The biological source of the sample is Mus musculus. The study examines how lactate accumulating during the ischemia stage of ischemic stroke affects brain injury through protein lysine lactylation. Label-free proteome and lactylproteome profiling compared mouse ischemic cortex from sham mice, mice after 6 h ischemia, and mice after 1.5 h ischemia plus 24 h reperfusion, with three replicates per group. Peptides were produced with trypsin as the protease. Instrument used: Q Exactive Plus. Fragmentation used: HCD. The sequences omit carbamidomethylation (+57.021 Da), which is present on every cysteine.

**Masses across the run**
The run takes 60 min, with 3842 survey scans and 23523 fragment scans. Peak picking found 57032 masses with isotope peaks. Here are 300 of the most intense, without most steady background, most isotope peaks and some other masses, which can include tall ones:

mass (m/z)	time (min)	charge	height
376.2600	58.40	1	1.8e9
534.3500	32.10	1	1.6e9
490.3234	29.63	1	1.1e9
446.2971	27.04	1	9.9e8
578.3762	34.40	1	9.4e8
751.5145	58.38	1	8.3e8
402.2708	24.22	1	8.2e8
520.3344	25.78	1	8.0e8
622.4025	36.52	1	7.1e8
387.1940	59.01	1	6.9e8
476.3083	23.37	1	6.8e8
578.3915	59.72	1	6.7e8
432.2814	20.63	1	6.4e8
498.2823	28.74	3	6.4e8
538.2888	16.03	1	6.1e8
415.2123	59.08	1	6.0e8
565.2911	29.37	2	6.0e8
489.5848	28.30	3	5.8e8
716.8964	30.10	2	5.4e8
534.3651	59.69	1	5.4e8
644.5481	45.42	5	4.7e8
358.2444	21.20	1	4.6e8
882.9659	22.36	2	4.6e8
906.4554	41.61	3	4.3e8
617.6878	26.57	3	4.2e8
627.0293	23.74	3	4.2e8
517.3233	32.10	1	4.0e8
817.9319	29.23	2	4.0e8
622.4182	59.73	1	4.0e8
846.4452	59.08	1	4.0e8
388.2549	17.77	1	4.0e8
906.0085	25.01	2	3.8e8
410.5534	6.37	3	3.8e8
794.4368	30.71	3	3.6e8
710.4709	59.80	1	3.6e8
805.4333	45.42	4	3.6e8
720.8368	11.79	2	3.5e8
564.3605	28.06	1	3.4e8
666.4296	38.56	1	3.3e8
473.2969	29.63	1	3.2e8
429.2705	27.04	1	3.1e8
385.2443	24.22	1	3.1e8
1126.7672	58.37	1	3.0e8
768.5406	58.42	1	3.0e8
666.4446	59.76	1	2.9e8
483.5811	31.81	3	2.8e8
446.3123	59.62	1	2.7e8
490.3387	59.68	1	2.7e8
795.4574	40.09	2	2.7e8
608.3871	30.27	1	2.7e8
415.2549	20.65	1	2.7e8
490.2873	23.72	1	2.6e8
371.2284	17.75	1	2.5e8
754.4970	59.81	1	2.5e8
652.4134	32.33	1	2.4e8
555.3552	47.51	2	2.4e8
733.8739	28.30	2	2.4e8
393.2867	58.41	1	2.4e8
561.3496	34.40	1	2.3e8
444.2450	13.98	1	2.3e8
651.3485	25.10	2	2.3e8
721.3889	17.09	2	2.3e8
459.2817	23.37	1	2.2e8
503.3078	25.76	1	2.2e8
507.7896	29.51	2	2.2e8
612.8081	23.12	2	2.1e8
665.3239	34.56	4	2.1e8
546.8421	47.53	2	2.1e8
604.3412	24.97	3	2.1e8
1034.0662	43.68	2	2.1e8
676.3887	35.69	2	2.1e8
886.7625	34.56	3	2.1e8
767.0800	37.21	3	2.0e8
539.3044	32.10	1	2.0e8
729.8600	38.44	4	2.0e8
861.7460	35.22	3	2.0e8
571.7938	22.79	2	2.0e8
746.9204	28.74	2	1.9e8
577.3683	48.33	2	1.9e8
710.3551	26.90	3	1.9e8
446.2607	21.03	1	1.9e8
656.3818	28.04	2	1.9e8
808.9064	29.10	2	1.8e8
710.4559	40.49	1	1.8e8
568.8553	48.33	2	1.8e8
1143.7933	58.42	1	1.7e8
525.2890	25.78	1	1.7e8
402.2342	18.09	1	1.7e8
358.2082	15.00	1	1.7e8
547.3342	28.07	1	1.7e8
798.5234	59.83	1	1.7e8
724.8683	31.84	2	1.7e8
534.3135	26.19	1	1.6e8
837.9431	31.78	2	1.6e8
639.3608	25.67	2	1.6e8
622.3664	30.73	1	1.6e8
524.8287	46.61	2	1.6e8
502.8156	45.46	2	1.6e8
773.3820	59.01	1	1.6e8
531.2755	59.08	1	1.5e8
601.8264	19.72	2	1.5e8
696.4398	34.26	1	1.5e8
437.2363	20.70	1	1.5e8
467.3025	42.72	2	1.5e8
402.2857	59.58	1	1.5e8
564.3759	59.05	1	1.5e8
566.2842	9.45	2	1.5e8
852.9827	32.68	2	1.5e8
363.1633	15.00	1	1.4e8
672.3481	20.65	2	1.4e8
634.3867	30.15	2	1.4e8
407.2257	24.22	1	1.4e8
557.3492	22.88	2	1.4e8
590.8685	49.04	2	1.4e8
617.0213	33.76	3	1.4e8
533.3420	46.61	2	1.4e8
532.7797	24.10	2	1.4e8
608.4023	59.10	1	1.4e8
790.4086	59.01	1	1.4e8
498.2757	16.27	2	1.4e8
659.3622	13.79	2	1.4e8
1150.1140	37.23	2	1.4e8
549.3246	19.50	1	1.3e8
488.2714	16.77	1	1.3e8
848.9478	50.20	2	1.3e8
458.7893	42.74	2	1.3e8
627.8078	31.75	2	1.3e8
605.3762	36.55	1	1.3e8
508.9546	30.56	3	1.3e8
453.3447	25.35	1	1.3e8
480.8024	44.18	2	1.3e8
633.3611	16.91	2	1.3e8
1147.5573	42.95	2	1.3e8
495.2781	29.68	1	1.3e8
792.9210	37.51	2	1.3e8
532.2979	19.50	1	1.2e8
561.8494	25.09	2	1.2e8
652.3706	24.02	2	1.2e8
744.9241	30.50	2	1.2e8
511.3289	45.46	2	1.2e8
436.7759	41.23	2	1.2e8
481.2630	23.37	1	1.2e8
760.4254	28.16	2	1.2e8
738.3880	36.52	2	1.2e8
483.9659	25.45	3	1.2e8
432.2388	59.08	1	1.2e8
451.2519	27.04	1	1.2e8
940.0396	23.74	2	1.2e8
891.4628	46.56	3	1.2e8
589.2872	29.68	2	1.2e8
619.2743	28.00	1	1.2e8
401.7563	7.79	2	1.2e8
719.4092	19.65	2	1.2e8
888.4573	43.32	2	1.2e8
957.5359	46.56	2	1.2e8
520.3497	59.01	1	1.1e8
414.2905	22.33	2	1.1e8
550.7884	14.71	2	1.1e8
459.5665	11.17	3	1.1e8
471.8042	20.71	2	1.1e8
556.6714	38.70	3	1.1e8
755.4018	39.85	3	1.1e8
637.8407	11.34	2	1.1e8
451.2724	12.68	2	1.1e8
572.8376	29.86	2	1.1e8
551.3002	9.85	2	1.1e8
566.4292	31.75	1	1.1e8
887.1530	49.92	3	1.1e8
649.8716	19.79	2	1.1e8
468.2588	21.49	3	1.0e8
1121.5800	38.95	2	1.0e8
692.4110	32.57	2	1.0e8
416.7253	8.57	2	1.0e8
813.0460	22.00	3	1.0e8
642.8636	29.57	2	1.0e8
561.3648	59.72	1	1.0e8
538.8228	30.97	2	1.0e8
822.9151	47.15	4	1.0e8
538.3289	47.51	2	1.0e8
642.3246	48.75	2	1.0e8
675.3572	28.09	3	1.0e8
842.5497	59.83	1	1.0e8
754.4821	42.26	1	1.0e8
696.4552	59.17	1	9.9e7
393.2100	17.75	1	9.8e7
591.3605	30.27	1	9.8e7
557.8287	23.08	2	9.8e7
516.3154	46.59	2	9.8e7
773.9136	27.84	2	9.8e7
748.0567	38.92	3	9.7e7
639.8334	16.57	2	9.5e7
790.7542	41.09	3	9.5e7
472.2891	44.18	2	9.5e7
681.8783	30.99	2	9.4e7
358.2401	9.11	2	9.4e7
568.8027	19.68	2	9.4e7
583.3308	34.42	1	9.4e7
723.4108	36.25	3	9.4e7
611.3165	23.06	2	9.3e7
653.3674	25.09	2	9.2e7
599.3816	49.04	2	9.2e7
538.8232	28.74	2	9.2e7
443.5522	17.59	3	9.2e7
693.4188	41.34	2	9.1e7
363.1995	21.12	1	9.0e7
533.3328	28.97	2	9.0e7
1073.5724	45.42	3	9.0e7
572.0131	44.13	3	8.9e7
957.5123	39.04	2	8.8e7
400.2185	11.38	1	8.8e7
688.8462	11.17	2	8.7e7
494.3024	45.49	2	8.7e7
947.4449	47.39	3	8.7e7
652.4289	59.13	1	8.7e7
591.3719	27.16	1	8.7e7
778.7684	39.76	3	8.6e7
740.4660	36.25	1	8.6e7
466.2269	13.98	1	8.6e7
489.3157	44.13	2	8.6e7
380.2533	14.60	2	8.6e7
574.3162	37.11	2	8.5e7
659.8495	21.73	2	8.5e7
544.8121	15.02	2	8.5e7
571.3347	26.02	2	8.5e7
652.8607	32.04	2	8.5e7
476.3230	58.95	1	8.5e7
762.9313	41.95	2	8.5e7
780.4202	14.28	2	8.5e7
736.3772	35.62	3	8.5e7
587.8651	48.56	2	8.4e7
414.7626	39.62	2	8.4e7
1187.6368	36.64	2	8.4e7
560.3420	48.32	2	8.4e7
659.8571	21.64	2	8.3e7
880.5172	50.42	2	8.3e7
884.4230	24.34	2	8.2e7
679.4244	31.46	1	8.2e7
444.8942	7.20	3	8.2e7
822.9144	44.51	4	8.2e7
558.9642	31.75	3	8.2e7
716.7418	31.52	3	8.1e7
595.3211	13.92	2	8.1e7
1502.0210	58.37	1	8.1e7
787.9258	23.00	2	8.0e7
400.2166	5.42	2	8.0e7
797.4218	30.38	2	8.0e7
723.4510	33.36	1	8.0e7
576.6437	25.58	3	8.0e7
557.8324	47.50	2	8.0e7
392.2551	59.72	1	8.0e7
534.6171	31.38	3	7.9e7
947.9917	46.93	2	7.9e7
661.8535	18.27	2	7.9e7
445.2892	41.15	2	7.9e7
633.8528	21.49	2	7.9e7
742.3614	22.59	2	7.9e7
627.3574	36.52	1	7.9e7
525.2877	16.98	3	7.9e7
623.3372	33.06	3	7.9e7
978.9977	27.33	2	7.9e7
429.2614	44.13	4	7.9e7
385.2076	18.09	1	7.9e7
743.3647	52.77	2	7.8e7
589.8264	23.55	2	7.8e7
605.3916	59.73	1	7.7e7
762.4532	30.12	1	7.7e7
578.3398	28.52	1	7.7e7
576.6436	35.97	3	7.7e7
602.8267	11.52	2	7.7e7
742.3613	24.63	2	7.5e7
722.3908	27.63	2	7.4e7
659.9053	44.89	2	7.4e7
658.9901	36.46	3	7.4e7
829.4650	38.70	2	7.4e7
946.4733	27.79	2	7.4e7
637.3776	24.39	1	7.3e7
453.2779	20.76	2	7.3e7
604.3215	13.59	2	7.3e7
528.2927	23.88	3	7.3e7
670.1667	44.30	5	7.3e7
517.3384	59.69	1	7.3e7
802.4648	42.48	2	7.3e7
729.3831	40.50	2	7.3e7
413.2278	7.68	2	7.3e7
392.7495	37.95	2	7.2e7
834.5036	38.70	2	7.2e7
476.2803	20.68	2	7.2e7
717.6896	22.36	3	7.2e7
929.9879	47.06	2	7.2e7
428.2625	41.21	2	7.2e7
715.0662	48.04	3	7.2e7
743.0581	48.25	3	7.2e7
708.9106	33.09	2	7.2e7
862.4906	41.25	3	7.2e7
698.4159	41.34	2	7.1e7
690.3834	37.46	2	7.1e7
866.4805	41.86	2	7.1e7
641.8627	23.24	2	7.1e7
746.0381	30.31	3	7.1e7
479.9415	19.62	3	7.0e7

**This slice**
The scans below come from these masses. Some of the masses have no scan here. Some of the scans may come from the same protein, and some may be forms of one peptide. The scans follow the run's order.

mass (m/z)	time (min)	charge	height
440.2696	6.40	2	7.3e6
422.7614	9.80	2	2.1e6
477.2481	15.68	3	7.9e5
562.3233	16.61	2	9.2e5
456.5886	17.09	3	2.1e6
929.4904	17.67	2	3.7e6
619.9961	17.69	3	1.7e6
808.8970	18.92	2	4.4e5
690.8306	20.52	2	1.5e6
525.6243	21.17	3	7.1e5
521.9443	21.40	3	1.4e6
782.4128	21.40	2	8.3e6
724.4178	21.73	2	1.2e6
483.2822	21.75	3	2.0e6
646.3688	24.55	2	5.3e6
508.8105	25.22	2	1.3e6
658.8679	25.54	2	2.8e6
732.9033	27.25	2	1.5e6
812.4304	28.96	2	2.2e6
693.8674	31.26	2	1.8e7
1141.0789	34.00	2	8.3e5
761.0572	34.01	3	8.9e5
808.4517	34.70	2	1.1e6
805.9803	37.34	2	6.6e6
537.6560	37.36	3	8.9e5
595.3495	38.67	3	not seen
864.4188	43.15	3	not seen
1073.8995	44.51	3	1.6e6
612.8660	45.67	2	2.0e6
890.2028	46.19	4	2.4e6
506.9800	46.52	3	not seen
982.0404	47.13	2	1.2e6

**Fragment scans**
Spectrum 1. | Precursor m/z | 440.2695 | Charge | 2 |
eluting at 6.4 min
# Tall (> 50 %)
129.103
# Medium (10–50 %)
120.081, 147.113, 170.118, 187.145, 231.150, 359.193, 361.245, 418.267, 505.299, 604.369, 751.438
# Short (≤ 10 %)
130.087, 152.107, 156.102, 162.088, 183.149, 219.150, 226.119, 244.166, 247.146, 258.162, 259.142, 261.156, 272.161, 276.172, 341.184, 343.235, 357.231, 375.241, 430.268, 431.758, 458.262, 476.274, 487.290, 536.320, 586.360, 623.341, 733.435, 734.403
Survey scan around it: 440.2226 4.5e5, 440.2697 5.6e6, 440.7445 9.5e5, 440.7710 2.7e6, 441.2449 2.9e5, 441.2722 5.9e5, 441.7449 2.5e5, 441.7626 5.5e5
Matched peaks: 147.113 y1 +K, 361.245 y2 +K[+86.0368], 418.267 y3 +G, 505.299 y4 +S, 604.369 y5 +V, 751.438 y6 +F, 276.172 b2 +KF, 375.241 b3 +V, 129.103 y1-18, 130.087 y1-17, 343.235 y2-18, 487.290 y4-18, 586.360 y5-18, 258.162 b2-18, 259.142 b2-17, 357.231 b3-18, 431.758 p-17^2+, 219.150 int FV-28, 244.166 int GK[+86.0368]-28, 247.146 int FV, 272.161 int GK[+86.0368], 341.184 int SGK[+86.0368]-18, 359.193 int SGK[+86.0368], 458.262 int VSGK[+86.0368], 120.081 Imm-F
Possible identities:
1. KFVSGK[+86.0368]K, 0.90
Protein: Cytochrome b-c1 complex subunit 2, mitochondrial (Uqcrc2, Q9DB77)

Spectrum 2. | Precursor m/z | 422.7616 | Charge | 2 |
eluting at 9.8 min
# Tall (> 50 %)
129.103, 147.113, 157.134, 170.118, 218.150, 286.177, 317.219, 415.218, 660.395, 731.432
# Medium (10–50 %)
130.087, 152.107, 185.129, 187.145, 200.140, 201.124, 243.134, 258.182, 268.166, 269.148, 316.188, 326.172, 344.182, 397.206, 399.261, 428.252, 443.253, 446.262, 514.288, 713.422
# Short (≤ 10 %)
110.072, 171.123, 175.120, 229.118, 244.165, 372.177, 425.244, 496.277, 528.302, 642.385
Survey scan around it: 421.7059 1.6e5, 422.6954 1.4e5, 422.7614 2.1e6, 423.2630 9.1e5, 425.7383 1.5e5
Matched peaks: 147.113 y1 +K, 218.150 y2 +A, 317.219 y3 +V, 446.262 y4 +E, 660.395 y5 +K[+86.0368], 731.432 y6 +A, 185.129 b2 +LA, 399.261 b3 +K[+86.0368], 528.302 b4 +E, 129.103 y1-18, 130.087 y1-17, 200.140 y2-18, 201.124 y2-17, 428.252 y4-18, 642.385 y5-18, 713.422 y6-18, 157.134 a2, 229.118 int EV, 258.182 int AK[+86.0368]-28, 286.177 int AK[+86.0368], 316.188 int K[+86.0368]E-28, 326.172 int K[+86.0368]E-18, 344.182 int K[+86.0368]E, 397.206 int AK[+86.0368]E-18, 415.218 int AK[+86.0368]E, 425.244 int K[+86.0368]EV-18, 443.253 int K[+86.0368]EV, 514.288 int AK[+86.0368]EV
Possible identities:
1. LAK[+86.0368]EVAK, 0.90
Protein: Vinculin (Vcl, Q64727)

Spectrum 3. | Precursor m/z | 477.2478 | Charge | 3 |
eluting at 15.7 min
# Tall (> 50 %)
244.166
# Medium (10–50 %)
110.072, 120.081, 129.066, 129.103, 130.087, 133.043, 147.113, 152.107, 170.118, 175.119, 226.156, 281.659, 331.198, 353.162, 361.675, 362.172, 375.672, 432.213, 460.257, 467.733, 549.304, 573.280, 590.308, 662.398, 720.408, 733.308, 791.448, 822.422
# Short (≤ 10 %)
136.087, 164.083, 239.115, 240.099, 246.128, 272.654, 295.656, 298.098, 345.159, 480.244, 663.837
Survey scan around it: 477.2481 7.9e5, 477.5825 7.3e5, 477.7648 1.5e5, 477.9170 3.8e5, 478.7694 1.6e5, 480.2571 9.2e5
Matched peaks: 147.113 y1 +K, 244.166 y2 +P, 331.198 y3 +S, 549.304 y5 +AF, 822.422 y7 +CL, 480.244 y8^2+ +H, 129.103 y1-18, 130.087 y1-17, 226.156 y2-18, 460.257 y4-18, 239.115 b2-18, 240.099 b2-17, 590.308 b4-18, 295.656 b4-18^2+, 375.672 b5-18^2+, 432.213 b6-18^2+, 467.733 b7-18^2+, 298.098 int HC, 345.159 int CLA, 110.072 Imm-H, 120.081 Imm-F, 133.043 Imm-C(cam)
Possible identities:
1. QQK[+86.0368]HCLAFSPK, 0.90
Protein: Protein shisa-4 (Shisa4, Q8CA71)

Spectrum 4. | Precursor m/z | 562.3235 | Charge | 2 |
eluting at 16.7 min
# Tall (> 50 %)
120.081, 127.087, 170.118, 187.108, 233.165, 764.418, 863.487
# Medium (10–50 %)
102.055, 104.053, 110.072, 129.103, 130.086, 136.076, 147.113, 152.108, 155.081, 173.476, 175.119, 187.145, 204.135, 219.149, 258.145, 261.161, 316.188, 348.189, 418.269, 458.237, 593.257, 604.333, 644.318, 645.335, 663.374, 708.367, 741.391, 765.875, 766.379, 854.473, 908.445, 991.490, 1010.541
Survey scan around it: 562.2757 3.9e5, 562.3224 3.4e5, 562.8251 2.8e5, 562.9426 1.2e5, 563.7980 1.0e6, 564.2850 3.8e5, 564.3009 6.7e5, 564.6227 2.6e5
Matched peaks: 147.113 y1 +K, 348.189 y3 +NS, 663.374 y5 +TK[+86.0368], 764.418 y6 +T, 863.487 y7 +V, 261.161 b2 +IF, 129.103 y1-18, 130.086 y1-17, 233.165 a2, 316.188 int TK[+86.0368], 120.081 Imm-F
Possible identities:
1. IFVTTK[+86.0368]NSK, 0.90
Protein: Vinculin (Vcl, Q64727)

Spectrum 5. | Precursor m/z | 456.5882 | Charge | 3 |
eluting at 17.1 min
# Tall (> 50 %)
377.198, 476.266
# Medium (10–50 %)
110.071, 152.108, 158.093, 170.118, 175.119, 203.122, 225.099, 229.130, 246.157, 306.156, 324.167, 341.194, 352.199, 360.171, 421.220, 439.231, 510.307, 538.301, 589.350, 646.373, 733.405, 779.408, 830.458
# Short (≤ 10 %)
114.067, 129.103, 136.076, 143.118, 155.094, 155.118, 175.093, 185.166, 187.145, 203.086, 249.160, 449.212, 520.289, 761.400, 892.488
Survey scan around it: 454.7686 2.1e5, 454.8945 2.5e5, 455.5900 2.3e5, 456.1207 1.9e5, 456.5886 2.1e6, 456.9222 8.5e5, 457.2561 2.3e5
Matched peaks: 175.119 y1 +R, 246.157 y2 +A, 377.198 y3 +M, 476.266 y4 +V, 589.350 y5 +L, 646.373 y6 +G, 733.405 y7 +S, 830.458 y8 +P, 324.167 b3 +VSH, 538.301 b4 +K[+86.0368], 779.408 b7 +PSG, 892.488 b8 +L, 158.093 y1-17, 229.130 y2-17, 360.171 y3-17, 306.156 b3-18, 520.289 b4-18, 761.400 b7-18, 510.307 a4, 203.086 int MA, 225.099 int SH, 352.199 int HK[+86.0368], 421.220 int SHK[+86.0368]-18, 439.231 int SHK[+86.0368], 110.071 Imm-H
Possible identities:
1. VSHK[+86.0368]PSGLVMAR, 0.90
Protein: Dual specificity mitogen-activated protein kinase kinase 1 (Map2k1, P31938)

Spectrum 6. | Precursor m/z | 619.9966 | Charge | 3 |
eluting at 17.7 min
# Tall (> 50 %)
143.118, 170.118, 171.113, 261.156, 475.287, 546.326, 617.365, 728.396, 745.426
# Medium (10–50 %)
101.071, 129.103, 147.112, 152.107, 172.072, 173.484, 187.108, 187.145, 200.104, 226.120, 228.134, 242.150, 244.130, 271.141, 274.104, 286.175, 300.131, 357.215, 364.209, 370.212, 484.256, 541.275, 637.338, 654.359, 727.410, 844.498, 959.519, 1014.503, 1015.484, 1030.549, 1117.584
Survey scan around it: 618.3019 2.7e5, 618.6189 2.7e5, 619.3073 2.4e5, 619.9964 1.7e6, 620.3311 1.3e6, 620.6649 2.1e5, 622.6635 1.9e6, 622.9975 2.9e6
Matched peaks: 147.112 y1 +K, 261.156 y2 +N, 475.287 y3 +K[+86.0368], 546.326 y4 +A, 617.365 y5 +A, 745.426 y6 +Q, 844.498 y7 +V, 959.519 y8 +D, 1030.549 y9 +A, 1117.584 y10 +S, 171.113 b2 +AV, 242.150 b3 +A, 370.212 b4 +Q, 541.275 b6 +GN, 654.359 b7 +L, 1014.503 b11, 129.103 y1-18, 244.130 y2-17, 728.396 y6-17, 637.338 b7-17, 143.118 a2, 172.072 int GN, 200.104 int AQ, 228.134 int NL, 271.141 int QAA, 274.104 int SAD, 286.175 int AK[+86.0368], 300.131 int QGN, 357.215 int AAK[+86.0368], 101.071 Imm-Q
Possible identities:
1. AVAQGNLSSADVQAAK[+86.0368]NK, 0.90
Protein: Cytochrome b-c1 complex subunit 2, mitochondrial (Uqcrc2, Q9DB77)

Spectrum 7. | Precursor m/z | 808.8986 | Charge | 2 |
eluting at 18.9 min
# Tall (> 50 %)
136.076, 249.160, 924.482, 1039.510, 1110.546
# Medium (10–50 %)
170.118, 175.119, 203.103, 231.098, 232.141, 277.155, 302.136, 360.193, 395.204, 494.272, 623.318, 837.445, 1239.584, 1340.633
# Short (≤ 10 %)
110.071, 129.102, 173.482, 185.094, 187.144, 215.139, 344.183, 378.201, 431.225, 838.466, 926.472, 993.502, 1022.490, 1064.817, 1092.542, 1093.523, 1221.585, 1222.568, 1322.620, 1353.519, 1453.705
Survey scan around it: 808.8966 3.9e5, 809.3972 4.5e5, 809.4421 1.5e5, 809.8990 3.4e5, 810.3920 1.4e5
Matched peaks: 175.119 y1 +R, 232.141 y2 +G, 395.204 y3 +Y, 494.272 y4 +V, 623.318 y5 +E, 837.445 y6 +K[+86.0368], 924.482 y7 +S, 1039.510 y8 +D, 1110.546 y9 +A, 1239.584 y10 +E, 1340.633 y11 +T, 1453.705 y12 +I, 277.155 b2 +YI, 378.201 b3 +T, 1222.568 b10, 1022.490 y8-17, 1092.542 y9-18, 1093.523 y9-17, 1221.585 y10-18, 1322.620 y11-18, 360.193 b3-18, 249.160 a2, 187.144 int IT-28, 203.103 int TE-28, 215.139 int IT, 231.098 int TE, 302.136 int TEA, 344.183 int K[+86.0368]E, 136.076 Imm-Y
Possible identities:
1. YITEADSK[+86.0368]EVYGR, 0.90
Protein: Rho GTPase-activating protein 5 (Arhgap5, P97393)

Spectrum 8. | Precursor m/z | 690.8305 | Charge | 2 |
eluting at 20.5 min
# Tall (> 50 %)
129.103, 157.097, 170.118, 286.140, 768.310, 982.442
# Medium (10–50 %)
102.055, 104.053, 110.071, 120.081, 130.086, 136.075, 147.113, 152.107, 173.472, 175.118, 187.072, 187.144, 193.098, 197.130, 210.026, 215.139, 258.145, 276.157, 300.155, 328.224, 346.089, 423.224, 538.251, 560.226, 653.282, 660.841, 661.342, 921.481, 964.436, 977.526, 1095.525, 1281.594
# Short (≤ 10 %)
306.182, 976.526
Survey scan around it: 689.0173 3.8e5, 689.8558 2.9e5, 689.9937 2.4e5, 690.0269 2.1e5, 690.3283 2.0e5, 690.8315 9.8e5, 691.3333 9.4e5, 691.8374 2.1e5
Matched peaks: 147.113 y1 +K, 276.157 y2 +E, 423.224 y3 +F, 538.251 y4 +D, 653.282 y5 +D, 768.310 y6 +D, 982.442 y7 +K[+86.0368], 1095.525 y8 +L, 1281.594 y10 +GE, 157.097 b2 +VG, 286.140 b3 +E, 130.086 y1-17, 964.436 y7-18, 129.103 a2, 258.145 a3, 187.072 int GE, 300.155 int GEL, 328.224 int LK[+86.0368], 346.089 int DDD, 560.226 int K[+86.0368]DDD, 102.055 Imm-E, 120.081 Imm-F
Possible identities:
1. VGELK[+86.0368]DDDFEK, 0.90
Protein: Dual specificity mitogen-activated protein kinase kinase 1 (Map2k1, P31938)

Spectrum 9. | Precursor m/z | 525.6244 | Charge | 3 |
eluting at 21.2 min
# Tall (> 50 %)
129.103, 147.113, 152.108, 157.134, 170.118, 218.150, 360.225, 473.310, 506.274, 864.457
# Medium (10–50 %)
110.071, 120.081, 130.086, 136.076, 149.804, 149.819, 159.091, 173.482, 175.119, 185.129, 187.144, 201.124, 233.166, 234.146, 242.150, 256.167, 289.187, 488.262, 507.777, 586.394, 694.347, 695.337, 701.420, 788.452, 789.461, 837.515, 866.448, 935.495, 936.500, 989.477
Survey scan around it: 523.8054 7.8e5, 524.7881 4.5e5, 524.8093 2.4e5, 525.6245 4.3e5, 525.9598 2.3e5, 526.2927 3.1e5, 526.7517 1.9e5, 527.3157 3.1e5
Matched peaks: 147.113 y1 +K, 218.150 y2 +A, 289.187 y3 +A, 360.225 y4 +A, 473.310 y5 +I, 586.394 y6 +I, 701.420 y7 +D, 989.477 b8, 129.103 y1-18, 130.086 y1-17, 201.124 y2-17, 256.167 int IAA, 159.091 Imm-W
Possible identities:
1. KWSSK[+86.0368]GNDIIAAAK, 0.75
2. K[+86.0368]WSSKGNDIIAAAK, 0.15
Protein: Vinculin (Vcl, Q64727)

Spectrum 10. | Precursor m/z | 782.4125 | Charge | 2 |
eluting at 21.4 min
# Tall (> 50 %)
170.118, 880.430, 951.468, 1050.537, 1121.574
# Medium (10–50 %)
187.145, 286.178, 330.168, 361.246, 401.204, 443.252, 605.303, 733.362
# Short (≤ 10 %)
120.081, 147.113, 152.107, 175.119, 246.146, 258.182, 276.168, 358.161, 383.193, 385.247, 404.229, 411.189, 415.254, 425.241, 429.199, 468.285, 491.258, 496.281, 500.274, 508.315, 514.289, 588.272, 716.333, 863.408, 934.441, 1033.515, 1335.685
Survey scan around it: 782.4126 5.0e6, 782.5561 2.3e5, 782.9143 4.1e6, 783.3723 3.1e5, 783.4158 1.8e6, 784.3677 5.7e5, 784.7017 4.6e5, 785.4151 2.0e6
Matched peaks: 175.119 y1 +R, 276.168 y2 +T, 404.229 y3 +Q, 491.258 y4 +S, 605.303 y5 +N, 733.362 y6 +Q, 880.430 y7 +F, 951.468 y8 +A, 1050.537 y9 +V, 1121.574 y10 +A, 443.252 b3 +IDK[+86.0368], 514.289 b4 +A, 588.272 y5-17, 716.333 y6-17, 863.408 y7-17, 934.441 y8-17, 1033.515 y9-17, 425.241 b3-18, 496.281 b4-18, 415.254 a3, 258.182 int K[+86.0368]A-28, 286.178 int K[+86.0368]A, 330.168 int DK[+86.0368], 385.247 int K[+86.0368]AV, 401.204 int DK[+86.0368]A, 500.274 int DK[+86.0368]AV, 120.081 Imm-F
Possible identities:
1. IDK[+86.0368]AVAFQNSQTR, 0.90
Protein: Cytochrome b-c1 complex subunit 2, mitochondrial (Uqcrc2, Q9DB77)

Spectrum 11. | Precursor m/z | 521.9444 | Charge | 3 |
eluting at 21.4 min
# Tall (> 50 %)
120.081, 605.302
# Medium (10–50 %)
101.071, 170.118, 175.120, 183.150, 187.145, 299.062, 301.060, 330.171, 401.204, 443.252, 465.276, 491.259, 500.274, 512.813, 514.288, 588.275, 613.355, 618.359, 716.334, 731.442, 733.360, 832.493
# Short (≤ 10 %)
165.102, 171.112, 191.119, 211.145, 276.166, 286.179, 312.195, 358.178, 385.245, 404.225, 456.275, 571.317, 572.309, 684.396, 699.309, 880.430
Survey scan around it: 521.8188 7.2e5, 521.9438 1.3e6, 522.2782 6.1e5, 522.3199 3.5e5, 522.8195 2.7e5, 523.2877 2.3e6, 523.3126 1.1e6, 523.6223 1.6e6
The same neutral mass as scan 10, in a different charge state and at about the same time. The peaks in common include that scan's b4, y1, y2, y3, y4, y5, y6 and y7.
Matched peaks: 175.120 y1 +R, 276.166 y2 +T, 404.225 y3 +Q, 491.259 y4 +S, 605.302 y5 +N, 733.360 y6 +Q, 880.430 y7 +F, 443.252 b3 +IDK[+86.0368], 514.288 b4 +A, 613.355 b5 +V, 684.396 b6 +A, 588.275 y5-17, 716.334 y6-17, 358.178 y6-18^2+, 171.112 int AV, 286.179 int K[+86.0368]A, 385.245 int K[+86.0368]AV, 401.204 int DK[+86.0368]A, 500.274 int DK[+86.0368]AV, 101.071 Imm-Q, 120.081 Imm-F
Possible identities:
1. IDK[+86.0368]AVAFQNSQTR, 0.90
Protein: Cytochrome b-c1 complex subunit 2, mitochondrial (Uqcrc2, Q9DB77)

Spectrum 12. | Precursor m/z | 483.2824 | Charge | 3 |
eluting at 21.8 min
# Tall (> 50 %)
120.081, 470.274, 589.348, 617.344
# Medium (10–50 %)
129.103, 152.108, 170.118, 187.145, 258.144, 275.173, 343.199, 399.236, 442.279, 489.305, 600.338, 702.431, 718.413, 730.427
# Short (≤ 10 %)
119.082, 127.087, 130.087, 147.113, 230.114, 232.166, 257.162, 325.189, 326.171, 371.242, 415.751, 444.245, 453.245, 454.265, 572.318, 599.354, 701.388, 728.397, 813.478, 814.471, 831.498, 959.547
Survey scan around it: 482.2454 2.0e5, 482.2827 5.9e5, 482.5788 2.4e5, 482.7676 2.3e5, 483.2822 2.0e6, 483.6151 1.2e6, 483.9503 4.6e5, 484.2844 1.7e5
Matched peaks: 147.113 y1 +K, 275.173 y2 +Q, 489.305 y3 +K[+86.0368], 718.413 y5 +TQ, 831.498 y6 +L, 399.236 b3 +RLE, 470.274 b4 +A, 617.344 b5 +F, 730.427 b6 +L, 129.103 y1-18, 130.087 y1-17, 257.162 y2-18, 258.144 y2-17, 599.354 y4-18, 600.338 y4-17, 701.388 y5-17, 814.471 y6-17, 127.087 b2-17^2+, 453.245 b4-17, 371.242 a3, 442.279 a4, 589.348 a5, 702.431 a6, 230.114 int TQ, 343.199 int QK[+86.0368], 444.245 int TQK[+86.0368], 120.081 Imm-F
Possible identities:
1. RLEAFLTQK[+86.0368]QK, 0.90
Protein: Dual specificity mitogen-activated protein kinase kinase 1 (Map2k1, P31938)

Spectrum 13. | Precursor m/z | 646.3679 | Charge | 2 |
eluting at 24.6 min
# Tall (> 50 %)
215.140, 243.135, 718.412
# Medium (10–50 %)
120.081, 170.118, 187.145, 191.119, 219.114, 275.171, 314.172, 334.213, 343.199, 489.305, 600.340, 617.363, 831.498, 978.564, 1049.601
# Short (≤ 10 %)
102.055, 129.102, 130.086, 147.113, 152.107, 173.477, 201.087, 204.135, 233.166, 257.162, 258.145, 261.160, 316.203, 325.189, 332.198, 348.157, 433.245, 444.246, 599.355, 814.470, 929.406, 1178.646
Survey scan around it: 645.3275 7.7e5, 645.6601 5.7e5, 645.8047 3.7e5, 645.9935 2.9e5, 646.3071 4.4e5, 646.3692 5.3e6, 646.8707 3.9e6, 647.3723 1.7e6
Against scan 12, this peptide measures about 156.10 Da lighter. Recurring here: scan 12's y1, y2, y3, y5 and y6. Shifted by that mass: that scan's b3 to 243.135 (b2 here), b4 to 314.172 (b3 here).
Matched peaks: 147.113 y1 +K, 275.171 y2 +Q, 489.305 y3 +K[+86.0368], 617.363 y4 +Q, 718.412 y5 +T, 831.498 y6 +L, 978.564 y7 +F, 1049.601 y8 +A, 1178.646 y9 +E, 243.135 b2 +LE, 314.172 b3 +A, 129.102 y1-18, 130.086 y1-17, 257.162 y2-18, 258.145 y2-17, 599.355 y4-18, 600.340 y4-17, 814.470 y6-17, 215.140 a2, 191.119 int AF-28, 201.087 int EA, 219.114 int AF, 233.166 int FL-28, 261.160 int FL, 332.198 int AFL, 343.199 int QK[+86.0368], 348.157 int EAF, 433.245 int AFLT, 444.246 int TQK[+86.0368], 102.055 Imm-E, 120.081 Imm-F
Possible identities:
1. LEAFLTQK[+86.0368]QK, 0.90
Protein: Dual specificity mitogen-activated protein kinase kinase 1 (Map2k1, P31938)

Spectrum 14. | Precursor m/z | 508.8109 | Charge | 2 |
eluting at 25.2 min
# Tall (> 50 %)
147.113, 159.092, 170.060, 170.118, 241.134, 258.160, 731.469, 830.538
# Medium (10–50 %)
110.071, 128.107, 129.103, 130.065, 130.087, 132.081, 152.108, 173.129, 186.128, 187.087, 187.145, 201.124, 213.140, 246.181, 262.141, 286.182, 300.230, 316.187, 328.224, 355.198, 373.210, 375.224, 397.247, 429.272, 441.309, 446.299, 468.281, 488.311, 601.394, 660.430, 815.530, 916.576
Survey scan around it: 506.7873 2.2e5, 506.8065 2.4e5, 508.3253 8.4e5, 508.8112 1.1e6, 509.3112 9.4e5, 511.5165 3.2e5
Matched peaks: 147.113 y1 +K, 246.181 y2 +V, 446.299 y4 +SL, 660.430 y5 +K[+86.0368], 731.469 y6 +A, 830.538 y7 +V, 129.103 y1-18, 130.087 y1-17, 429.272 y4-17, 258.160 a2, 355.198 int AK[+86.0368]S-18, 373.210 int AK[+86.0368]S, 159.092 Imm-W
Possible identities:
1. WVAK[+86.0368]SLVK, 0.90
Protein: S-adenosylmethionine synthase isoform type-2 (Mat2a, Q3THS6) (or a close relative)

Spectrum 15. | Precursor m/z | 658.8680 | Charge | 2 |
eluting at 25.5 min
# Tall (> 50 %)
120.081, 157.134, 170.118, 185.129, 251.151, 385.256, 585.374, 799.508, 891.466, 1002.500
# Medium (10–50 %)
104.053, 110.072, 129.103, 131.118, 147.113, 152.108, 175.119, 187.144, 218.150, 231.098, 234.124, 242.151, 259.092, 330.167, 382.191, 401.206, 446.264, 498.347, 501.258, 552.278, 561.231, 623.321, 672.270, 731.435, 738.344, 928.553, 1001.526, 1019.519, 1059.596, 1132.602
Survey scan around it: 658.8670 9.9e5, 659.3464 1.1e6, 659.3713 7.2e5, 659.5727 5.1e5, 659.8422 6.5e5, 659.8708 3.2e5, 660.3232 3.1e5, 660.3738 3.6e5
Matched peaks: 147.113 y1 +K, 218.150 y2 +A, 446.264 y4 +DI, 731.435 y6 +AK[+86.0368], 891.466 y7 +C, 1019.519 y8 +Q, 1132.602 y9 +I, 185.129 b2 +AL, 129.103 y1-18, 1001.526 y8-18, 1002.500 y8-17, 501.258 y8-18^2+, 157.134 a2, 401.206 int AK[+86.0368]D
Possible identities:
1. ALIQCAK[+86.0368]DIAK, 0.90
Protein: Vinculin (Vcl, Q64727)

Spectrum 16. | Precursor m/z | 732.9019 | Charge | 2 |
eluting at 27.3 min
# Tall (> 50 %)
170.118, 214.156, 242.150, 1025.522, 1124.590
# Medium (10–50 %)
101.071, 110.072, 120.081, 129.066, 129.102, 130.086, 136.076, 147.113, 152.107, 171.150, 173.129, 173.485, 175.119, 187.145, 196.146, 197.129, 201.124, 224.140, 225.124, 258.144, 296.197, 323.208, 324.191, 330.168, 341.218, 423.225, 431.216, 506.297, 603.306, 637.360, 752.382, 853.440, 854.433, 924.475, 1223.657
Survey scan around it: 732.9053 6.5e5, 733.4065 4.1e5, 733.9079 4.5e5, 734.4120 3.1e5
Matched peaks: 147.113 y1 +K, 423.225 y3 +FE, 637.360 y4 +K[+86.0368], 752.382 y5 +D, 853.440 y6 +T, 924.475 y7 +A, 1025.522 y8 +T, 1124.590 y9 +V, 1223.657 y10 +V, 242.150 b2 +QL, 341.218 b3 +V, 129.102 y1-18, 130.086 y1-17, 258.144 y2-18, 224.140 b2-18, 225.124 b2-17, 323.208 b3-18, 324.191 b3-17, 101.071 a1, 214.156 a2, 173.129 int VT-28, 201.124 int VT, 330.168 int DK[+86.0368], 431.216 int TDK[+86.0368], 120.081 Imm-F
Possible identities:
1. QLVVTATDK[+86.0368]FEK, 0.90
Protein: Rho GTPase-activating protein 5 (Arhgap5, P97393)

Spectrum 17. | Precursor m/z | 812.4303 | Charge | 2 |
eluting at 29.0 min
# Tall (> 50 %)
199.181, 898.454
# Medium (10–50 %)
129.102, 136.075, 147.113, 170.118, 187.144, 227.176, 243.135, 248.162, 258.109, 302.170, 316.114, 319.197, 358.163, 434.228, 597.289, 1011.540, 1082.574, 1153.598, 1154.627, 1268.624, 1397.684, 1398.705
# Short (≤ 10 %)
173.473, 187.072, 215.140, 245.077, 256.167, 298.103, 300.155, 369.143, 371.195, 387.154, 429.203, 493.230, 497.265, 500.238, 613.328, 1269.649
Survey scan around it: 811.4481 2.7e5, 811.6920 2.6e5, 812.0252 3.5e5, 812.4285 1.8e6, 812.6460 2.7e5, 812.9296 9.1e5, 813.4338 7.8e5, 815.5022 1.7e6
Matched peaks: 147.113 y1 +K, 248.162 y2 +T, 319.197 y3 +A, 434.228 y4 +D, 597.289 y5 +Y, 898.454 y7 +SK[+86.0368], 1011.540 y8 +L, 1082.574 y9 +A, 1397.684 y12 +EDA, 227.176 b2 +LL, 613.328 b6, 129.102 y1-18, 302.170 y3-17, 497.265 y8-18^2+, 199.181 a2, 187.072 int DA, 215.140 int LE-28, 243.135 int LE, 245.077 int ED, 256.167 int AAL, 258.109 int DAA, 298.103 int EDA-18, 316.114 int EDA, 358.163 int LED, 371.195 int DAAL, 387.154 int EDAA, 493.230 int K[+86.0368]YD, 136.075 Imm-Y
Possible identities:
1. LLEDAALSK[+86.0368]YDATK, 0.90
Protein: SWI/SNF-related matrix-associated actin-dependent regulator of chromatin subfamily D member 1 (Smarcd1, Q61466)

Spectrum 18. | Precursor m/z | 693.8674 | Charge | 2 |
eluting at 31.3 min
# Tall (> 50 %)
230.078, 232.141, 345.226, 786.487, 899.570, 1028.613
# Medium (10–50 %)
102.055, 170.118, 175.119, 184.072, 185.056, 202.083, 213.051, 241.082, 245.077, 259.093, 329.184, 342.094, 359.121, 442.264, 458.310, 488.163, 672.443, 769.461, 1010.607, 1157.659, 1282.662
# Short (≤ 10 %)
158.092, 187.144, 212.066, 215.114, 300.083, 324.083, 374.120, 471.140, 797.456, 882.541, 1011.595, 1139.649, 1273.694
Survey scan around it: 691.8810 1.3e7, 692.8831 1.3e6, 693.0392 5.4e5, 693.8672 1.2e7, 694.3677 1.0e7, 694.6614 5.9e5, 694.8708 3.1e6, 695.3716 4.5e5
Matched peaks: 175.119 y1 +R, 232.141 y2 +G, 345.226 y3 +L, 458.310 y4 +L, 672.443 y5 +K[+86.0368], 786.487 y6 +N, 899.570 y7 +L, 1028.613 y8 +E, 1157.659 y9 +E, 230.078 b2 +ND, 359.121 b3 +E, 488.163 b4 +E, 158.092 y1-17, 215.114 y2-17, 769.461 y6-17, 882.541 y7-17, 1010.607 y8-18, 1011.595 y8-17, 1139.649 y9-18, 212.066 b2-18, 213.051 b2-17, 342.094 b3-17, 471.140 b4-17, 202.083 a2, 241.082 int EE-18, 245.077 int DE, 259.093 int EE, 329.184 int NK[+86.0368], 374.120 int DEE, 442.264 int LNK[+86.0368], 102.055 Imm-E
Possible identities:
1. NDEELNK[+86.0368]LLGR, 0.90
Protein: Histone H2A type 1-B (H2ac4, C0HKE1) (or a close relative)

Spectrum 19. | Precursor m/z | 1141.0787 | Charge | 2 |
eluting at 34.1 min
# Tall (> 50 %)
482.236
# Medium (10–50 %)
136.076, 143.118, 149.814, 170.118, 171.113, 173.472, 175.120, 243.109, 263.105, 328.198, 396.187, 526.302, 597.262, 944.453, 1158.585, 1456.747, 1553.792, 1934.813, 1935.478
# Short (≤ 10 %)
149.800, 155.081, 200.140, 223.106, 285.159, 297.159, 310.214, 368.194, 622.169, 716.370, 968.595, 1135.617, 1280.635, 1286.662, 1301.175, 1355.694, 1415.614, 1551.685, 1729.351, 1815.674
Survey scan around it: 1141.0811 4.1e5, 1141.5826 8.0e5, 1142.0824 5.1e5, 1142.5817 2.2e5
Matched peaks: 175.120 y1 +R, 482.236 y4 +SGY, 597.262 y5 +D, 944.453 y8 +SFL, 1158.585 y9 +K[+86.0368], 1286.662 y10 +Q, 1456.747 y12 +GL, 1553.792 y13 +P, 171.113 b2 +AV, 526.302 b6, 396.187 b5-17, 143.118 a2, 155.081 int PG, 243.109 int AGN, 285.159 int GNI, 136.076 Imm-Y
Possible identities:
1. AVAGNISDPGLQK[+86.0368]SFLDSGYR, 0.90
Protein: Vinculin (Vcl, Q64727)

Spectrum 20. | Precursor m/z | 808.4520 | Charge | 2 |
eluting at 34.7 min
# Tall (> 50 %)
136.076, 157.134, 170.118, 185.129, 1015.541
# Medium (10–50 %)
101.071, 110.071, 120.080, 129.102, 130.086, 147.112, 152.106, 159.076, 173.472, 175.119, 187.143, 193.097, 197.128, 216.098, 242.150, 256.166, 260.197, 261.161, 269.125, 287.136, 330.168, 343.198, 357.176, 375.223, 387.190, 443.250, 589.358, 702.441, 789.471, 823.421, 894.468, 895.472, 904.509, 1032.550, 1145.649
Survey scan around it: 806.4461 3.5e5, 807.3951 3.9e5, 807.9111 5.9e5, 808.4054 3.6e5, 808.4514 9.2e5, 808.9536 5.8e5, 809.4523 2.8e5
Matched peaks: 147.112 y1 +K, 260.197 y2 +L, 375.223 y3 +D, 589.358 y4 +K[+86.0368], 702.441 y5 +L, 789.471 y6 +S, 904.509 y7 +D, 1032.550 y8 +Q, 1145.649 y9 +L, 185.129 b2 +AL, 256.166 b3 +A, 343.198 b4 +S, 129.102 y1-18, 130.086 y1-17, 1015.541 y8-17, 157.134 a2, 159.076 int AS, 216.098 int SQ, 242.150 int QL, 269.125 int ASQ-18, 287.136 int ASQ, 330.168 int K[+86.0368]D, 357.176 int LQD, 443.250 int LK[+86.0368]D, 101.071 Imm-Q
Possible identities:
1. ALASQLQDSLK[+86.0368]DLK, 0.90
Protein: Vinculin (Vcl, Q64727)

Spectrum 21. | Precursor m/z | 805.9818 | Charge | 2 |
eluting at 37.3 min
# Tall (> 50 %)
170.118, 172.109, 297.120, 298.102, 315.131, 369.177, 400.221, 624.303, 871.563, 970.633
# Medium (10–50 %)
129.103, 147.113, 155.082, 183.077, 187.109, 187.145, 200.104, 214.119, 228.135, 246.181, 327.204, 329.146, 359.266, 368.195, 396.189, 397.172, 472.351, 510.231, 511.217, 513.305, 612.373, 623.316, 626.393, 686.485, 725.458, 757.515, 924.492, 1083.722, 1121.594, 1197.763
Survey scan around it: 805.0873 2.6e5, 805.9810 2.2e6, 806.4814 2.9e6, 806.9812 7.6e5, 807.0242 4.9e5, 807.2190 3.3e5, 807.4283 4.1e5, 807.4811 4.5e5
Matched peaks: 147.113 y1 +K, 246.181 y2 +V, 359.266 y3 +L, 472.351 y4 +L, 686.485 y5 +K[+86.0368], 757.515 y6 +A, 871.563 y7 +N, 970.633 y8 +V, 1083.722 y9 +L, 1197.763 y10 +N, 200.104 b2 +QA, 315.131 b3 +D, 129.103 y1-18, 183.077 b2-17, 297.120 b3-18, 298.102 b3-17, 396.189 b4-18, 397.172 b4-17, 510.231 b5-18, 511.217 b5-17, 623.316 b6-18, 624.303 b6-17, 1121.594 b10-18, 172.109 a2, 214.119 int VN, 228.135 int NL, 327.204 int VNL, 329.146 int DVN, 400.221 int NAK[+86.0368], 513.305 int NAK[+86.0368]L
Possible identities:
1. QADVNLVNAK[+86.0368]LLVK, 0.90
Protein: D-3-phosphoglycerate dehydrogenase (Phgdh, Q61753)

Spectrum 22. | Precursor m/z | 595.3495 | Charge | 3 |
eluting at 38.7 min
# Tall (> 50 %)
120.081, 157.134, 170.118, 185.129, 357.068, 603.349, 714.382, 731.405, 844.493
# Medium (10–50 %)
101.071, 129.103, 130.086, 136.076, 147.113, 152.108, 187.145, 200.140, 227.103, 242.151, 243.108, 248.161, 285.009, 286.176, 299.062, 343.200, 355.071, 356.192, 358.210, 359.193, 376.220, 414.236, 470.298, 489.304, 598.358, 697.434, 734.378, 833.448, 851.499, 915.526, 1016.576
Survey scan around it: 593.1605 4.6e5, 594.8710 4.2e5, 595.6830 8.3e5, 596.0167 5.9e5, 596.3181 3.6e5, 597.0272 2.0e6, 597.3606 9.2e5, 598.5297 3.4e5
Matched peaks: 147.113 y1 +K, 248.161 y2 +T, 376.220 y3 +Q, 489.304 y4 +L, 603.349 y5 +N, 731.405 y6 +Q, 844.493 y7 +L, 915.526 y8 +A, 1016.576 y9 +T, 185.129 b2 +AL, 470.298 b4 +AK[+86.0368], 598.358 b5 +Q, 129.103 y1-18, 130.086 y1-17, 358.210 y3-18, 359.193 y3-17, 714.382 y6-17, 414.236 y7-17^2+, 851.499 b8-18, 157.134 a2, 242.151 int LQ, 243.108 int QN, 286.176 int AK[+86.0368], 343.200 int K[+86.0368]Q, 356.192 int LQN, 101.071 Imm-Q
Possible identities:
1. ALAK[+86.0368]QVATALQNLQTK, 0.90
Protein: Vinculin (Vcl, Q64727)

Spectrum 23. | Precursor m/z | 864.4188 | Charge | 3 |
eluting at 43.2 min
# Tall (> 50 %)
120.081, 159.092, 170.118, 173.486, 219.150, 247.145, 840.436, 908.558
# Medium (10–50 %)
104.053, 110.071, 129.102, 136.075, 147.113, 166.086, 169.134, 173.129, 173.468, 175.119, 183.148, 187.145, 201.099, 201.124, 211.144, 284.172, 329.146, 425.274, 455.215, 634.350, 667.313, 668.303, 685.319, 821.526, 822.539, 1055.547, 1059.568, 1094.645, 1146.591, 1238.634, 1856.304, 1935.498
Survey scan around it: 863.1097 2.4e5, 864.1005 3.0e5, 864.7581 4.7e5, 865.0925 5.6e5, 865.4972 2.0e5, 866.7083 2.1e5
Matched peaks: 147.113 y1 +K, 284.172 y2 +H, 821.526 y6, 908.558 y7 +S, 1094.645 y8 +W, 247.145 b2 +VF, 129.102 y1-18, 219.150 a2, 425.274 int PK[+86.0368]L, 104.053 Imm-M, 110.071 Imm-H, 120.081 Imm-F, 159.092 Imm-W
Possible identities:
1. VFIWTCDDASGNMWSPK[+86.0368]LLHK, 0.40
2. another sequence or form, 0.60
Protein: Protein SEC13 homolog (Sec13, Q9D1M0), if the peptide is right

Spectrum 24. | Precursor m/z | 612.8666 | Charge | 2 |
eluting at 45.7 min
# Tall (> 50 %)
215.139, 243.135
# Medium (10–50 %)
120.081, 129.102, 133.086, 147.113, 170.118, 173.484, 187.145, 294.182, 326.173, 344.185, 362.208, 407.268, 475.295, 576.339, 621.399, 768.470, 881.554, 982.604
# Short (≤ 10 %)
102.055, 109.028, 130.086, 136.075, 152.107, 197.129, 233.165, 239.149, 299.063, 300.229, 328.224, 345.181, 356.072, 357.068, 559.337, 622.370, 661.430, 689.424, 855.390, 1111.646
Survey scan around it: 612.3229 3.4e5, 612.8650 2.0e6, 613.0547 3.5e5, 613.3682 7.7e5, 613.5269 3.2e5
Matched peaks: 147.113 y1 +K, 294.182 y2 +F, 407.268 y3 +I, 621.399 y4 +K[+86.0368], 768.470 y5 +F, 881.554 y6 +L, 982.604 y7 +T, 1111.646 y8 +E, 243.135 b2 +LE, 344.185 b3 +T, 129.102 y1-18, 130.086 y1-17, 326.173 b3-18, 215.139 a2, 300.229 int K[+86.0368]I-28, 328.224 int K[+86.0368]I, 362.208 int FK[+86.0368], 475.295 int LFK[+86.0368], 576.339 int TLFK[+86.0368], 102.055 Imm-E, 120.081 Imm-F
Possible identities:
1. LETLFK[+86.0368]IFK, 0.90
Protein: Calpain-2 catalytic subunit (Capn2, O08529)

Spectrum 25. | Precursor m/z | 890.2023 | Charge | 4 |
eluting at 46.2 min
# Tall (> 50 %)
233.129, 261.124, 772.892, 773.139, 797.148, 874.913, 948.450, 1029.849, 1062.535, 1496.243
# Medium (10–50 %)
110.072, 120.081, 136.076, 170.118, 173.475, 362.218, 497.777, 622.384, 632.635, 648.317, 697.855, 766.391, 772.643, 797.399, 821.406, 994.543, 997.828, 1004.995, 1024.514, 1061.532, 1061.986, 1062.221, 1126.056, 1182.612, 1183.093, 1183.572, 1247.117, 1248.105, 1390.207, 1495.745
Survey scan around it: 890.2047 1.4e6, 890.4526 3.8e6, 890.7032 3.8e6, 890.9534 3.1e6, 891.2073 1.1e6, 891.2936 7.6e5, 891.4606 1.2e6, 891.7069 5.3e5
Matched peaks: 622.384 y5, 362.218 y6^2+ +T, 994.543 y9 +AAE, 497.777 y9^2+, 648.317 y12^2+ +EGD, 697.855 y13^2+ +V, 766.391 y14^2+ +H, 874.913 y16^2+ +GC, 948.450 y17^2+ +F, 632.635 y17^3+, 1004.995 y18^2+ +L, 1061.532 y19^2+ +L, 1126.056 y20^2+ +E, 1247.117 y22^2+ +EL, 1495.745 y26^2+, 1029.849 y27^3+ +P, 261.124 b2 +YP, 233.129 a2, 110.072 Imm-H, 120.081 Imm-F, 136.076 Imm-Y, 1496.243 y26^2+ M+1
Possible identities:
1. YPIPPPDAK[+86.0368]ELELLFGCHVEGDAAETPPRPR, 0.75
2. another sequence or form, 0.25
Protein: Dual specificity mitogen-activated protein kinase kinase 1 (Map2k1, P31938), if the peptide is right

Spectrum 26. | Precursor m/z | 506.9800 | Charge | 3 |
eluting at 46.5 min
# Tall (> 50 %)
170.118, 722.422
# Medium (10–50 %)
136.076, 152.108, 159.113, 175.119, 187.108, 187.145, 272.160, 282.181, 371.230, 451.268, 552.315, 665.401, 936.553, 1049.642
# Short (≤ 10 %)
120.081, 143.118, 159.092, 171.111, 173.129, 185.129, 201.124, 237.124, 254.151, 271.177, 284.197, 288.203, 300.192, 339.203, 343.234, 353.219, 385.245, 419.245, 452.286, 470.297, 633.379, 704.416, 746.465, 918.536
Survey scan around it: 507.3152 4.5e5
Matched peaks: 175.119 y1 +R, 288.203 y2 +L, 451.268 y3 +Y, 552.315 y4 +T, 665.401 y5 +L, 722.422 y6 +G, 936.553 y7 +K[+86.0368], 1049.642 y8 +I, 187.108 b2 +VS, 300.192 b3 +I, 371.230 b4 +A, 470.297 b5 +V, 271.177 y2-17, 704.416 y6-18, 918.536 y7-18, 282.181 b3-18, 353.219 b4-18, 452.286 b5-18, 159.113 a2, 343.234 a4, 143.118 int AV-28, 171.111 int AV, 173.129 int SI-28, 185.129 int IA, 201.124 int SI, 272.160 int K[+86.0368]G, 284.197 int IAV, 385.245 int IK[+86.0368]G, 136.076 Imm-Y
Possible identities:
1. VSIAVIK[+86.0368]GLTYLR, 0.90
Protein: Dual specificity mitogen-activated protein kinase kinase 1 (Map2k1, P31938)

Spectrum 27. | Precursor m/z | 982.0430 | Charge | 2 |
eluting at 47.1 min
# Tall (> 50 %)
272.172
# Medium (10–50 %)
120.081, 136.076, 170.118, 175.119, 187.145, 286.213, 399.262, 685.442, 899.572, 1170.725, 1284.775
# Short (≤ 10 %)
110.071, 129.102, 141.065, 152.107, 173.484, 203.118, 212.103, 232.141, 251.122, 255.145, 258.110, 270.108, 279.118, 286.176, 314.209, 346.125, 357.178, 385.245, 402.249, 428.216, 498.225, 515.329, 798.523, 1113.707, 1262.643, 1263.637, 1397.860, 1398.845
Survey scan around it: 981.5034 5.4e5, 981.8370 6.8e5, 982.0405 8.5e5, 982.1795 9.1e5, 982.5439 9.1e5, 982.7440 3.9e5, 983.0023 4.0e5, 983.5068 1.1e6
Matched peaks: 175.119 y1 +R, 232.141 y2 +G, 402.249 y4 +GL, 515.329 y5 +L, 685.442 y7 +GI, 798.523 y8 +L, 899.572 y9 +T, 1113.707 y10 +K[+86.0368], 1170.725 y11 +G, 1284.775 y12 +N, 1397.860 y13 +L, 279.118 b2 +FM, 251.122 a2, 357.178 int ELN, 385.245 int TLGI, 120.081 Imm-F
Possible identities:
1. FMGTELNGK[+86.0368]TLGILGLGR, 0.90
Protein: D-3-phosphoglycerate dehydrogenase (Phgdh, Q61753)

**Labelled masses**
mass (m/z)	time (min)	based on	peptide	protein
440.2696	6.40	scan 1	KFVSGK[+86.0368]K	Uqcrc2
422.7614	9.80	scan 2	LAK[+86.0368]EVAK	Vcl
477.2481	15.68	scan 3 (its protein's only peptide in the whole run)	QQK[+86.0368]HCLAFSPK	Shisa4 (rests on one peptide)
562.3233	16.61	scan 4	IFVTTK[+86.0368]NSK	Vcl
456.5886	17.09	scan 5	VSHK[+86.0368]PSGLVMAR	Map2k1
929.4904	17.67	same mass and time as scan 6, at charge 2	AVAQGNLSSADVQAAK[+86.0368]NK	Uqcrc2
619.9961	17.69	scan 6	AVAQGNLSSADVQAAK[+86.0368]NK	Uqcrc2
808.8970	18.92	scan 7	YITEADSK[+86.0368]EVYGR	Arhgap5
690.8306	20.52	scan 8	VGELK[+86.0368]DDDFEK	Map2k1
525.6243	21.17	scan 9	KWSSK[+86.0368]GNDIIAAAK (site uncertain)	Vcl
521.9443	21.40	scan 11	IDK[+86.0368]AVAFQNSQTR	Uqcrc2
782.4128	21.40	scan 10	IDK[+86.0368]AVAFQNSQTR	Uqcrc2
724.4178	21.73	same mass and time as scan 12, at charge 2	RLEAFLTQK[+86.0368]QK	Map2k1
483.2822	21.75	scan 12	RLEAFLTQK[+86.0368]QK	Map2k1
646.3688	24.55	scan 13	LEAFLTQK[+86.0368]QK	Map2k1
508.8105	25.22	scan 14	WVAK[+86.0368]SLVK	Mat2a (or a close relative)
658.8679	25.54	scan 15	ALIQCAK[+86.0368]DIAK	Vcl
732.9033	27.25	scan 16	QLVVTATDK[+86.0368]FEK	Arhgap5
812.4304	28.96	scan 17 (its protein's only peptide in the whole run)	LLEDAALSK[+86.0368]YDATK	Smarcd1 (rests on one peptide)
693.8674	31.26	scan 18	NDEELNK[+86.0368]LLGR	H2ac4 (or a close relative)
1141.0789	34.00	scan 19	AVAGNISDPGLQK[+86.0368]SFLDSGYR	Vcl
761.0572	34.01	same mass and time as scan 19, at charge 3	AVAGNISDPGLQK[+86.0368]SFLDSGYR	Vcl
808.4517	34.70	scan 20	ALASQLQDSLK[+86.0368]DLK	Vcl
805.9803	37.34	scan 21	QADVNLVNAK[+86.0368]LLVK	Phgdh
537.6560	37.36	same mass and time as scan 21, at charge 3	QADVNLVNAK[+86.0368]LLVK	Phgdh
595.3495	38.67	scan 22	ALAK[+86.0368]QVATALQNLQTK	Vcl
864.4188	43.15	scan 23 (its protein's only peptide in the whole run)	VFIWTCDDASGNMWSPK[+86.0368]LLHK (only a guess)	Sec13, if the peptide is right (rests on one peptide)
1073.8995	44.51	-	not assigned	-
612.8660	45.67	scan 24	LETLFK[+86.0368]IFK	Capn2
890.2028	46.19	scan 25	YPIPPPDAK[+86.0368]ELELLFGCHVEGDAAETPPRPR (uncertain)	Map2k1, if the peptide is right
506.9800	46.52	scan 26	VSIAVIK[+86.0368]GLTYLR	Map2k1
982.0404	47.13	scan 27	FMGTELNGK[+86.0368]TLGILGLGR	Phgdh

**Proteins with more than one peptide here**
- Scans 1, 6, 10 and 11: 3 peptides of Cytochrome b-c1 complex subunit 2, mitochondrial (Uqcrc2, Q9DB77). These scans cover residues 160-172, 360-377 and 430-436 of its 453 residues.
- Scans 2, 4, 9, 15, 19, 20 and 22: 7 peptides of Vinculin (Vcl, Q64727). These scans cover residues 211-219, 461-476, 571-584, 803-823, 911-924, 946-956 and 964-970 of its 1066 residues.
- Scans 5, 8, 12, 13 and 26: 5 peptides of Dual specificity mitogen-activated protein kinase kinase 1 (Map2k1, P31938). These scans cover residues 49-70, 85-96 and 169-181 of its 393 residues. Scan 25 may belong here too.
- Scans 7 and 16: 2 peptides of Rho GTPase-activating protein 5 (Arhgap5, P97393). These scans cover residues 267-278 and 465-477 of its 1503 residues.
- Scans 21 and 27: 2 peptides of D-3-phosphoglycerate dehydrogenase (Phgdh, Q61753). These scans cover residues 138-155 and 385-398 of its 533 residues.